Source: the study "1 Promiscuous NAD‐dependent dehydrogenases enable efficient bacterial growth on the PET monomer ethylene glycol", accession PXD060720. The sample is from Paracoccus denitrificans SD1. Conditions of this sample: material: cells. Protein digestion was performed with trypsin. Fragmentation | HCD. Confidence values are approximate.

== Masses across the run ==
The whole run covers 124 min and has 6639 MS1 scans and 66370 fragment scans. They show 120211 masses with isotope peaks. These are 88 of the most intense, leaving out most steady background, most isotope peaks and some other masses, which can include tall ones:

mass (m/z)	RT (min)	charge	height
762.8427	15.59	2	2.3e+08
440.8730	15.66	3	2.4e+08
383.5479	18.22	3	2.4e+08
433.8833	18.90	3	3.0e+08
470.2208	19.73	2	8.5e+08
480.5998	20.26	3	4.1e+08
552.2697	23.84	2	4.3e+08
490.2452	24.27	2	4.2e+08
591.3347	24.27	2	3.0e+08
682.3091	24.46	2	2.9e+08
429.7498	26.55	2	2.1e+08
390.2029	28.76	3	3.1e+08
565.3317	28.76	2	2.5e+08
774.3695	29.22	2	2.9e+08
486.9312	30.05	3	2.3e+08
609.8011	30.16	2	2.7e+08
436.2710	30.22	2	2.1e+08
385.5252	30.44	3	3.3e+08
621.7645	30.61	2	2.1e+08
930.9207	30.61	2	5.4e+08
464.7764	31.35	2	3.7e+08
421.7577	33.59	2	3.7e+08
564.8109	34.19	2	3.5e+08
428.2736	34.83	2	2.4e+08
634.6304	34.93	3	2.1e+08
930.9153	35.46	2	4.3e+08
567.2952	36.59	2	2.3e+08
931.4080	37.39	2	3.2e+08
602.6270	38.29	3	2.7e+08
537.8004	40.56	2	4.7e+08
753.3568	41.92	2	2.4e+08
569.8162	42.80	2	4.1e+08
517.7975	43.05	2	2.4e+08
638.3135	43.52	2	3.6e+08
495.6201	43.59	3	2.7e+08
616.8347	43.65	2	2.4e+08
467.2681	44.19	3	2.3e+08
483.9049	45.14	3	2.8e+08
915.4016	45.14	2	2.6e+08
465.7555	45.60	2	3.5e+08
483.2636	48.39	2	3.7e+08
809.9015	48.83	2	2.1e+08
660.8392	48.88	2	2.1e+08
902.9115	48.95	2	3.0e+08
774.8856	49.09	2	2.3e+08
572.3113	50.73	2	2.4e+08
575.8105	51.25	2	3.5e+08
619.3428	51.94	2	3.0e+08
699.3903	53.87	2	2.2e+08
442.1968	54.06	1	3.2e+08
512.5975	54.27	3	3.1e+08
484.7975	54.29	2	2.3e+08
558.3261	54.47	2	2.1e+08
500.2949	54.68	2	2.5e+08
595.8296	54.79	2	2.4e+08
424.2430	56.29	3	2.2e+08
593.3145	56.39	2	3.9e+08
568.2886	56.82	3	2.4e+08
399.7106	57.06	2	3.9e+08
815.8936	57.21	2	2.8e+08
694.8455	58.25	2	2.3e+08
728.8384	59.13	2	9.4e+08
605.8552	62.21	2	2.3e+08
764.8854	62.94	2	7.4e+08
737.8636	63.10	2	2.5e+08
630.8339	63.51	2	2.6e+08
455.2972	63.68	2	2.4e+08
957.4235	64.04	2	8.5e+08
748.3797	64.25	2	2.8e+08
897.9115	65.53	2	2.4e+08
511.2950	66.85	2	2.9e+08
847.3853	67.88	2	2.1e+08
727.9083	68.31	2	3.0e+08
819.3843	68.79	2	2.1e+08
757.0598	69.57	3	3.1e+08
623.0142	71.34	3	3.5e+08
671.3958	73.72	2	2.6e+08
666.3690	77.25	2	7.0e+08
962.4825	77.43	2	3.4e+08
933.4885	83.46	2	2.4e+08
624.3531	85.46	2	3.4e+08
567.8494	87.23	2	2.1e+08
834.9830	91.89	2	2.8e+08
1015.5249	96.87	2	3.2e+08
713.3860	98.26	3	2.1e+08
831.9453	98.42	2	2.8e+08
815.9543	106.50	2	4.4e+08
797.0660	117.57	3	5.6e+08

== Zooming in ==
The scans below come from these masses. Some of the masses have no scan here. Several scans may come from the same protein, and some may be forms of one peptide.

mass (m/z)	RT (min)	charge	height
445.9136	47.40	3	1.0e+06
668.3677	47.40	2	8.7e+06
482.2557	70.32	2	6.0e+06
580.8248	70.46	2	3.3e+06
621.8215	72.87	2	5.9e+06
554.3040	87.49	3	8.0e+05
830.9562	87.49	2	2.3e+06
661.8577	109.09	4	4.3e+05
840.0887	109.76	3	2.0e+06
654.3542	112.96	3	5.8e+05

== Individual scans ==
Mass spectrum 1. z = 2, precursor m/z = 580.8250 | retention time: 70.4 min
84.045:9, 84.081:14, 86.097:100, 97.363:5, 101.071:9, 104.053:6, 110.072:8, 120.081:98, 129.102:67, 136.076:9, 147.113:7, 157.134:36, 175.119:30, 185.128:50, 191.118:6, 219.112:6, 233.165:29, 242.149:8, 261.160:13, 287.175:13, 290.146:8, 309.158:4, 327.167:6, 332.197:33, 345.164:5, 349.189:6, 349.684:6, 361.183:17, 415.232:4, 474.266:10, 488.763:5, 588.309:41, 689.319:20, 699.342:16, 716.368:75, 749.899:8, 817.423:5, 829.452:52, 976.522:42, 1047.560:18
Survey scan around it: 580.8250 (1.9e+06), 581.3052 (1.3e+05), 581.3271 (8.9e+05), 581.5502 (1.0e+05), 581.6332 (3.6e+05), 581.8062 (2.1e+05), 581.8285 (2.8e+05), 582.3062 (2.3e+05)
Suggested sequence: LAFLQNLADR - near certain
Assignments:
84.045:9 immonium Q-NH3, 84.081:14 ?, 86.097:100 immonium L/I, 97.363:5 ?, 101.071:9 immonium Q, 104.053:6 ?, 110.072:8 ?, 120.081:98 immonium F, 129.102:67 ?, 136.076:9 ?, 147.113:7 ?, 157.134:36 a2+, 175.119:30 y1+, 185.128:50 b2+, 191.118:6 internal AF-CO, 219.112:6 internal AF, 233.165:29 internal FL-CO, 242.149:8 internal LQ, 261.160:13 internal FL, 287.175:13 ?, 290.146:8 y2+, 309.158:4 ?, 327.167:6 ?, 332.197:33 b3+, 345.164:5 ?, 349.189:6 ?, 349.684:6 y6-H2O++, 361.183:17 y3+, 415.232:4 y7++, 474.266:10 y4+, 488.763:5 y8++, 588.309:41 y5+, 689.319:20 ?, 699.342:16 y6-NH3+, 716.368:75 y6+, 749.899:8 ?, 817.423:5 ?, 829.452:52 y7+, 976.522:42 y8+, 1047.560:18 y9+

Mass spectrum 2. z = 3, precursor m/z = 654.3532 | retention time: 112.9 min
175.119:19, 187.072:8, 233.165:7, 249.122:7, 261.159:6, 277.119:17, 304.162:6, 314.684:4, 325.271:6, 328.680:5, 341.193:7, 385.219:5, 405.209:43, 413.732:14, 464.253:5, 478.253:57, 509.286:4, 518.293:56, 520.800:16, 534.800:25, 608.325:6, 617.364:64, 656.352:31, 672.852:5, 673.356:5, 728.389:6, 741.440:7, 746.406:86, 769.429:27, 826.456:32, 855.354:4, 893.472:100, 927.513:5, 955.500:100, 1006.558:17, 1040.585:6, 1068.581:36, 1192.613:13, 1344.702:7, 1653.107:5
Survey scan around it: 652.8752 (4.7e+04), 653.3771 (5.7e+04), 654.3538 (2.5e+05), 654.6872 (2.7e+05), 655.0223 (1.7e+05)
Suggested sequence: PSRPAFLGELFEVLTER - near certain
Assignments:
175.119:19 y1+, 187.072:8 internal GE, 233.165:7 internal FL-CO, 249.122:7 internal FE-CO, 261.159:6 internal FL, 277.119:17 internal FE, 304.162:6 y2+, 314.684:4 ?, 325.271:6 ?, 328.680:5 b6++, 341.193:7 b3+, 385.219:5 b7++, 405.209:43 y3+, 413.732:14 b8++, 464.253:5 ?, 478.253:57 b9++, 509.286:4 b5+, 518.293:56 y4+, 520.800:16 ?, 534.800:25 b10++, 608.325:6 b11++, 617.364:64 y5+, 656.352:31 b6+, 672.852:5 b12++, 673.356:5 b12++ M+1, 728.389:6 y6-H2O+, 741.440:7 a7+, 746.406:86 y6+, 769.429:27 b7+, 826.456:32 b8+, 855.354:4 ?, 893.472:100 y7+, 927.513:5 ?, 955.500:100 b9+, 1006.558:17 y8+, 1040.585:6 a10+, 1068.581:36 b10+, 1192.613:13 y10+, 1344.702:7 b12+, 1653.107:5 ?

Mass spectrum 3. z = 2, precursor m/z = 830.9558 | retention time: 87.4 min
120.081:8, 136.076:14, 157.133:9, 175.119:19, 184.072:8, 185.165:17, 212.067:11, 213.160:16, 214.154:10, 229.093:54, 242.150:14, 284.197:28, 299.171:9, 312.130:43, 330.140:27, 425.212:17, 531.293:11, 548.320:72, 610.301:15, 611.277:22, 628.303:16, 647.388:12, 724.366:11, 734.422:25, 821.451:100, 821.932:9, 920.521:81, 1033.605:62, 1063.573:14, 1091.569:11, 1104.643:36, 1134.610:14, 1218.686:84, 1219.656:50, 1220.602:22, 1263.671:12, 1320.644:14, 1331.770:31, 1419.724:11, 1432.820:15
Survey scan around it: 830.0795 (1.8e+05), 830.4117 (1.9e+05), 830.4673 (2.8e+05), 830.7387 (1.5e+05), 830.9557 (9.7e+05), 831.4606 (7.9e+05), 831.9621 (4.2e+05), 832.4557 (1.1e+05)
Suggested sequence: NNTLNALVSSVPYIR - near certain
Assignments:
120.081:8 ?, 136.076:14 immonium Y, 157.133:9 ?, 175.119:19 y1+, 184.072:8 ?, 185.165:17 internal LV-CO, 212.067:11 b2-NH3+, 213.160:16 internal LV, 214.154:10 ?, 229.093:54 b2+, 242.150:14 ?, 284.197:28 internal ALV, 299.171:9 internal LNA, 312.130:43 b3-H2O+, 330.140:27 b3+, 425.212:17 b4-H2O+, 531.293:11 y4-NH3+, 548.320:72 y4+, 610.301:15 b6-H2O+, 611.277:22 b6-NH3+, 628.303:16 b6+, 647.388:12 y5+, 724.366:11 b7-NH3+, 734.422:25 y6+, 821.451:100 y7+, 821.932:9 ?, 920.521:81 y8+, 1033.605:62 y9+, 1063.573:14 ?, 1091.569:11 ?, 1104.643:36 y10+, 1134.610:14 ?, 1218.686:84 y11+, 1219.656:50 ?, 1220.602:22 ?, 1263.671:12 ?, 1320.644:14 ?, 1331.770:31 y12+, 1419.724:11 ?, 1432.820:15 y13+

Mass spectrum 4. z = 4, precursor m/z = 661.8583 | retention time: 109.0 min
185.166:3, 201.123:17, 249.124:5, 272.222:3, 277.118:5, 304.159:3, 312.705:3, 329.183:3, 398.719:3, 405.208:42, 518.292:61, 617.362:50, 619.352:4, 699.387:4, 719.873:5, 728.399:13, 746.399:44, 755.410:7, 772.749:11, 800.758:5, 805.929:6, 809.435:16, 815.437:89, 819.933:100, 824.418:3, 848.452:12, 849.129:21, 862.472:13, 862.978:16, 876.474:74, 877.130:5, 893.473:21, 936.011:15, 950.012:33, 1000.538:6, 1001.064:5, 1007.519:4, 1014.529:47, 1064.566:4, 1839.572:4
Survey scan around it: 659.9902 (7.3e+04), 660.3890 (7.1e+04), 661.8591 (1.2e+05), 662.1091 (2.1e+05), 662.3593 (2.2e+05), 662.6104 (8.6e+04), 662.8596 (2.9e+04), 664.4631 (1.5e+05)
Against scan 2, this peptide measures about 683.37 Da heavier. The peaks in common include that scan's y2+, y3+, y4+, y5+, y6+ and y7+. Shifted by that mass, divided by the ion's charge: that scan's b8++ to 755.410 (b14++ here), b9++ to 819.933 (b15++ here), b10++ to 876.474 (b16++ here), b11++ to 950.012 (b17++ here), b12++ to 1014.529 (b18++ here).
Suggested sequence: TVETPRPSRPAFLGELFEVLTER - very likely
Assignments:
185.166:3 ?, 201.123:17 b2+, 249.124:5 internal FE-CO, 272.222:3 ?, 277.118:5 internal FE, 304.159:3 y2+, 312.705:3 ?, 329.183:3 ?, 398.719:3 ?, 405.208:42 y3+, 518.292:61 y4+, 617.362:50 y5+, 619.352:4 ?, 699.387:4 ?, 719.873:5 ?, 728.399:13 y6-H2O+, 746.399:44 y6+, 755.410:7 b14++, 772.749:11 ?, 800.758:5 ?, 805.929:6 ?, 809.435:16 ?, 815.437:89 y21+++, 819.933:100 b15++, 824.418:3 ?, 848.452:12 y22+++, 849.129:21 ?, 862.472:13 ?, 862.978:16 ?, 876.474:74 b16++, 877.130:5 ?, 893.473:21 y7+, 936.011:15 ?, 950.012:33 b17++, 1000.538:6 ?, 1001.064:5 ?, 1007.519:4 b9-NH3+, 1014.529:47 b18++, 1064.566:4 ?, 1839.572:4 ?

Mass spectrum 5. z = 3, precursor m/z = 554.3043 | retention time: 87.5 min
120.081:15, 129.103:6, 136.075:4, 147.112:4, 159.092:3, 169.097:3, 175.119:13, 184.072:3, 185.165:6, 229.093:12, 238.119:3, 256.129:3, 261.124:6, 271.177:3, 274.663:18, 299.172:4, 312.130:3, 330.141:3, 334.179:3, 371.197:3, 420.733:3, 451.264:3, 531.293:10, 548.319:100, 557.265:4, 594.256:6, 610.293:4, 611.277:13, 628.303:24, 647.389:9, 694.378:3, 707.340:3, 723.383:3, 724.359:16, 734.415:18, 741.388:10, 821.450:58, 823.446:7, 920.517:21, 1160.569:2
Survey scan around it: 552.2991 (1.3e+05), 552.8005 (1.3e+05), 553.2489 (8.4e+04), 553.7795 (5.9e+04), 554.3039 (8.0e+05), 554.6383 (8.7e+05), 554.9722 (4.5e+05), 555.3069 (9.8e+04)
Same neutral mass as scan 3, at another charge and at about the same time. Shared peaks include scan 3's b3+, b6+, y1+, y4+, y5+, y6+, y7+ and y8+.
Suggested sequence: NNTLNALVSSVPYIR - near certain
Assignments:
120.081:15 ?, 129.103:6 ?, 136.075:4 immonium Y, 147.112:4 ?, 159.092:3 ?, 169.097:3 ?, 175.119:13 y1+, 184.072:3 ?, 185.165:6 ?, 229.093:12 b2+, 238.119:3 ?, 256.129:3 ?, 261.124:6 internal PY, 271.177:3 y2-NH3+, 274.663:18 y4++, 299.172:4 internal LNA, 312.130:3 b3-H2O+, 330.141:3 b3+, 334.179:3 ?, 371.197:3 ?, 420.733:3 ?, 451.264:3 y3+, 531.293:10 y4-NH3+, 548.319:100 y4+, 557.265:4 b5+, 594.256:6 ?, 610.293:4 b6-H2O+, 611.277:13 b6-NH3+, 628.303:24 b6+, 647.389:9 y5+, 694.378:3 ?, 707.340:3 ?, 723.383:3 b7-H2O+, 724.359:16 b7-NH3+, 734.415:18 y6+, 741.388:10 b7+, 821.450:58 y7+, 823.446:7 ?, 920.517:21 y8+, 1160.569:2 ?

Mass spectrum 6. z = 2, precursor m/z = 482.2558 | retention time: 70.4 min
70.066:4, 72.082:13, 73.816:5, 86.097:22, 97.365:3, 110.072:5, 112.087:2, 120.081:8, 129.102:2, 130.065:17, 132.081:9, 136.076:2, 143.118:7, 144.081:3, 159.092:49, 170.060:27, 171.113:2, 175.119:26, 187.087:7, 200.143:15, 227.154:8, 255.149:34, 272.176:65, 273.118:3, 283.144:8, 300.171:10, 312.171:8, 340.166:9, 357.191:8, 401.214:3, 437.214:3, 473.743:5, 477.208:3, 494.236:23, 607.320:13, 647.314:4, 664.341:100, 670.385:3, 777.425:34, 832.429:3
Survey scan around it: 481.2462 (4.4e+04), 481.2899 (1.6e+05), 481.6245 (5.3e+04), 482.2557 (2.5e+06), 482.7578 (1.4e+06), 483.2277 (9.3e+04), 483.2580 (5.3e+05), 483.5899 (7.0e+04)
Suggested sequence: WLGIGFDR - near certain
Assignments:
70.066:4 ?, 72.082:13 ?, 73.816:5 ?, 86.097:22 immonium L/I, 97.365:3 ?, 110.072:5 ?, 112.087:2 immonium R-NH3, 120.081:8 immonium F, 129.102:2 ?, 130.065:17 ?, 132.081:9 ?, 136.076:2 ?, 143.118:7 internal LG-CO, 144.081:3 ?, 159.092:49 immonium W, 170.060:27 ?, 171.113:2 internal LG, 175.119:26 y1+, 187.087:7 ?, 200.143:15 ?, 227.154:8 ?, 255.149:34 ?, 272.176:65 a2+, 273.118:3 y2-NH3+, 283.144:8 ?, 300.171:10 b2+, 312.171:8 ?, 340.166:9 ?, 357.191:8 b3+, 401.214:3 ?, 437.214:3 y3+, 473.743:5 precursor-NH3++, 477.208:3 y4-NH3+, 494.236:23 y4+, 607.320:13 y5+, 647.314:4 y6-NH3+, 664.341:100 y6+, 670.385:3 ?, 777.425:34 y7+, 832.429:3 ?

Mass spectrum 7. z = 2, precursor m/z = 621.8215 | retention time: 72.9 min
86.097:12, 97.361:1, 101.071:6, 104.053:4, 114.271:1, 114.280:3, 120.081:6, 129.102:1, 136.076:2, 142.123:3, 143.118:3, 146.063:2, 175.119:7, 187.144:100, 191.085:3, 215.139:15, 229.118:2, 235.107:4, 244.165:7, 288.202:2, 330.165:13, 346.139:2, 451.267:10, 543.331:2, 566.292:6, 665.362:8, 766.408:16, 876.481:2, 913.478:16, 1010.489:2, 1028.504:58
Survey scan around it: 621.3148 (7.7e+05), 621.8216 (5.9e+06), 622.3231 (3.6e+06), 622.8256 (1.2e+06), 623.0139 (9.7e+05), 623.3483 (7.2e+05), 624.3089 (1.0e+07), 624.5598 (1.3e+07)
Suggested sequence: TIDFTVDYLR - near certain
Assignments:
86.097:12 immonium L/I, 97.361:1 ?, 101.071:6 ?, 104.053:4 ?, 114.271:1 ?, 114.280:3 ?, 120.081:6 immonium F, 129.102:1 ?, 136.076:2 immonium Y, 142.123:3 ?, 143.118:3 ?, 146.063:2 ?, 175.119:7 y1+, 187.144:100 a2+, 191.085:3 ?, 215.139:15 b2+, 229.118:2 internal ID, 235.107:4 ?, 244.165:7 ?, 288.202:2 y2+, 330.165:13 b3+, 346.139:2 ?, 451.267:10 y3+, 543.331:2 ?, 566.292:6 y4+, 665.362:8 y5+, 766.408:16 y6+, 876.481:2 ?, 913.478:16 y7+, 1010.489:2 y8-H2O+, 1028.504:58 y8+

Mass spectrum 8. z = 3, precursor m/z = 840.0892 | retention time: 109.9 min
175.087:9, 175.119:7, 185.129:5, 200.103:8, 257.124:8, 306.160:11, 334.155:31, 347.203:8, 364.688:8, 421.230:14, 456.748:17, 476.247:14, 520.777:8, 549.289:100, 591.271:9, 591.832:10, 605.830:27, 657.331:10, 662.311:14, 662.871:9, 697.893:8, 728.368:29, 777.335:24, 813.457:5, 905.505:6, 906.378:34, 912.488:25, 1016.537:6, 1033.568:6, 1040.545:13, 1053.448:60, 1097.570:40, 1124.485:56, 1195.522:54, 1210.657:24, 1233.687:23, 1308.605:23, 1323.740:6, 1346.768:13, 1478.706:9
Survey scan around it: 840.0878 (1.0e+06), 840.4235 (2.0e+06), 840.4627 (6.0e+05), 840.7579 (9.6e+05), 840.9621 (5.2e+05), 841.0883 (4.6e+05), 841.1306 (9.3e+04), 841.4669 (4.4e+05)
Suggested sequence: RGEASGVAIAQGLLAAFEDADEATR - near certain
Assignments:
175.087:9 ?, 175.119:7 y1+, 185.129:5 internal AI, 200.103:8 internal AQ, 257.124:8 internal AQG, 306.160:11 ?, 334.155:31 ?, 347.203:8 y3+, 364.688:8 b8++, 421.230:14 b9++, 456.748:17 b10++, 476.247:14 y4+, 520.777:8 b11++, 549.289:100 b12++, 591.271:9 y5+, 591.832:10 ?, 605.830:27 b13++, 657.331:10 b7+, 662.311:14 y6+, 662.871:9 ?, 697.893:8 b15++, 728.368:29 b8+, 777.335:24 y7+, 813.457:5 ?, 905.505:6 ?, 906.378:34 y8+, 912.488:25 b10+, 1016.537:6 ?, 1033.568:6 ?, 1040.545:13 b11+, 1053.448:60 y9+, 1097.570:40 b12+, 1124.485:56 y10+, 1195.522:54 y11+, 1210.657:24 b13+, 1233.687:23 ?, 1308.605:23 y12+, 1323.740:6 b14+, 1346.768:13 ?, 1478.706:9 y14+
Probable co-eluting peptide: FWISLQQGVDFVLK [z=2] - b2+ 334.155, y8+ 905.505, y9+ 1033.568, y11+ 1233.687, y12+ 1346.768

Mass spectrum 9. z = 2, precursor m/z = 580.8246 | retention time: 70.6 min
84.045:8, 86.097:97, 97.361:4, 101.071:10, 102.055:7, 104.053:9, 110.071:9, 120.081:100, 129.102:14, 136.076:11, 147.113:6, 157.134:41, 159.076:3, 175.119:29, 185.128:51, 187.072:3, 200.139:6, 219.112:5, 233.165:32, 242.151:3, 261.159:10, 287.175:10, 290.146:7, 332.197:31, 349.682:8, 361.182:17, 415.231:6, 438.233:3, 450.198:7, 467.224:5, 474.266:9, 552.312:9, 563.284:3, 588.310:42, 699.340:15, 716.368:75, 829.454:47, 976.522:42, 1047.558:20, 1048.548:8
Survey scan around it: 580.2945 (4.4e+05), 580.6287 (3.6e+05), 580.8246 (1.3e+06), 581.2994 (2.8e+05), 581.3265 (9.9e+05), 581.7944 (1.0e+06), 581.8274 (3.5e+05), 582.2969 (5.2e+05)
The same precursor as scan 1 and at about the same time. The peaks in common include that scan's y3+, y4+, y5+, y6+, y7+, y7++, y8+ and y9+.
Suggested sequence: LAFLQNLADR - near certain
Assignments:
84.045:8 immonium Q-NH3, 86.097:97 immonium L/I, 97.361:4 ?, 101.071:10 immonium Q, 102.055:7 ?, 104.053:9 ?, 110.071:9 ?, 120.081:100 immonium F, 129.102:14 ?, 136.076:11 ?, 147.113:6 ?, 157.134:41 a2+, 159.076:3 internal AD-CO, 175.119:29 y1+, 185.128:51 b2+, 187.072:3 internal AD, 200.139:6 ?, 219.112:5 internal AF, 233.165:32 internal FL-CO, 242.151:3 internal LQ, 261.159:10 internal FL, 287.175:10 ?, 290.146:7 y2+, 332.197:31 b3+, 349.682:8 y6-H2O++, 361.182:17 y3+, 415.231:6 y7++, 438.233:3 ?, 450.198:7 ?, 467.224:5 ?, 474.266:9 y4+, 552.312:9 ?, 563.284:3 ?, 588.310:42 y5+, 699.340:15 y6-NH3+, 716.368:75 y6+, 829.454:47 y7+, 976.522:42 y8+, 1047.558:20 y9+, 1048.548:8 ?

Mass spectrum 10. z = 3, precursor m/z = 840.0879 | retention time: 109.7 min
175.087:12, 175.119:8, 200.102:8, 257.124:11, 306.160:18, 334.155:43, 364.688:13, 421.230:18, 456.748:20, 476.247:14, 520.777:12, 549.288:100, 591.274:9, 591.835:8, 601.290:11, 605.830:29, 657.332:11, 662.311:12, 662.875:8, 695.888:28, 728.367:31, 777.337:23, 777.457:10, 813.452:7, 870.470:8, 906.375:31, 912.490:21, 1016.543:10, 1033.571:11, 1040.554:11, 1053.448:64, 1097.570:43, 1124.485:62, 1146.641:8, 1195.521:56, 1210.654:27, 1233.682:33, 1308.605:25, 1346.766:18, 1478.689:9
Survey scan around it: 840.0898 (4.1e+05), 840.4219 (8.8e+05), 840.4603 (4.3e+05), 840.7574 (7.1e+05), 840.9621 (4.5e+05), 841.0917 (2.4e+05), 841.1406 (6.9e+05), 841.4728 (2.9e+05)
The same precursor as scan 8 and at about the same time. Recurring here: that scan's y5+, y6+, y7+, y8+, y9+, y10+, y11+ and y12+.
Suggested sequence: RGEASGVAIAQGLLAAFEDADEATR - near certain
Assignments:
175.087:12 ?, 175.119:8 y1+, 200.102:8 internal AQ, 257.124:11 internal AQG, 306.160:18 ?, 334.155:43 ?, 364.688:13 b8++, 421.230:18 b9++, 456.748:20 b10++, 476.247:14 y4+, 520.777:12 b11++, 549.288:100 b12++, 591.274:9 y5+, 591.835:8 ?, 601.290:11 ?, 605.830:29 b13++, 657.332:11 b7+, 662.311:12 y6+, 662.875:8 ?, 695.888:28 ?, 728.367:31 b8+, 777.337:23 y7+, 777.457:10 ?, 813.452:7 ?, 870.470:8 ?, 906.375:31 y8+, 912.490:21 b10+, 1016.543:10 ?, 1033.571:11 ?, 1040.554:11 b11+, 1053.448:64 y9+, 1097.570:43 b12+, 1124.485:62 y10+, 1146.641:8 ?, 1195.521:56 y11+, 1210.654:27 b13+, 1233.682:33 ?, 1308.605:25 y12+, 1346.766:18 ?, 1478.689:9 ?

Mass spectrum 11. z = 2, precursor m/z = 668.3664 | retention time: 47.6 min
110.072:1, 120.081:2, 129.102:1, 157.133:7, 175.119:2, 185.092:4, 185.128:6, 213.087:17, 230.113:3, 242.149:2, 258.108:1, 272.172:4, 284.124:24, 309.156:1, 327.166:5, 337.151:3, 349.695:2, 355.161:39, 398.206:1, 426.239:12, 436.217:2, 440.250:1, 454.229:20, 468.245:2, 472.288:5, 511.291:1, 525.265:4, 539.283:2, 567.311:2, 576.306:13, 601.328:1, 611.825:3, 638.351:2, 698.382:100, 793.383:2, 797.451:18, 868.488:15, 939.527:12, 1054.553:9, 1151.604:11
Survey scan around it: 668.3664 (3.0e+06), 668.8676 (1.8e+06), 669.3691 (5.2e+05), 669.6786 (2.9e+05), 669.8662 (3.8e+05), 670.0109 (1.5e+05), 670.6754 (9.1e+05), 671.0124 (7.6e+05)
Suggested sequence: IAPDAAVPESLPR - near certain
Assignments:
110.072:1 ?, 120.081:2 ?, 129.102:1 ?, 157.133:7 a2+, 175.119:2 y1+, 185.092:4 internal PD-CO, 185.128:6 b2+, 213.087:17 internal PD, 230.113:3 ?, 242.149:2 internal AAV, 258.108:1 internal DAA, 272.172:4 y2+, 284.124:24 internal APD, 309.156:1 ?, 327.166:5 ?, 337.151:3 ?, 349.695:2 y6++, 355.161:39 internal APDA, 398.206:1 ?, 426.239:12 y8-NH3++, 436.217:2 ?, 440.250:1 a5+, 454.229:20 internal PDAAV, 468.245:2 b5+, 472.288:5 y4+, 511.291:1 a6+, 525.265:4 ?, 539.283:2 b6+, 567.311:2 ?, 576.306:13 y11++, 601.328:1 y5+, 611.825:3 y12++, 638.351:2 b7+, 698.382:100 y6+, 793.383:2 ?, 797.451:18 y7+, 868.488:15 y8+, 939.527:12 y9+, 1054.553:9 y10+, 1151.604:11 y11+

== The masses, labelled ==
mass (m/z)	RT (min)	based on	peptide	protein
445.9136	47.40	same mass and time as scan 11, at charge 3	IAPDAAVPESLPR	Thioesterase superfamily protein (A1B604)
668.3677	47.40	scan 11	IAPDAAVPESLPR	Thioesterase superfamily protein (A1B604)
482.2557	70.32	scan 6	WLGIGFDR	Thioesterase superfamily protein (A1B604)
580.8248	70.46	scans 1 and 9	LAFLQNLADR	Malonyl-CoA decarboxylase (A1B2S3)
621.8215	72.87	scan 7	TIDFTVDYLR	Thioesterase superfamily protein (A1B604)
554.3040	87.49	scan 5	NNTLNALVSSVPYIR	Thioesterase superfamily protein (A1B604)
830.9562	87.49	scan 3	NNTLNALVSSVPYIR	Thioesterase superfamily protein (A1B604)
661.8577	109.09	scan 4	TVETPRPSRPAFLGELFEVLTER	Malonyl-CoA decarboxylase (A1B2S3)
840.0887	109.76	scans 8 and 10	RGEASGVAIAQGLLAAFEDADEATR	Malonyl-CoA decarboxylase (A1B2S3)
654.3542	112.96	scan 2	PSRPAFLGELFEVLTER	Malonyl-CoA decarboxylase (A1B2S3)

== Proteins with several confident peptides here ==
- Scans 1, 2, 4, 8, 9 and 10: 4 peptides of Malonyl-CoA decarboxylase (Pden_1720, A1B2S3). These scans cover residues 4-26 and 56-90 of its 456 residues.
- Scans 3, 5, 6, 7 and 11: 4 peptides of Thioesterase superfamily protein (Pden_2864, A1B604). These scans cover residues 16-38, 93-105 and 109-118 of its 167 residues.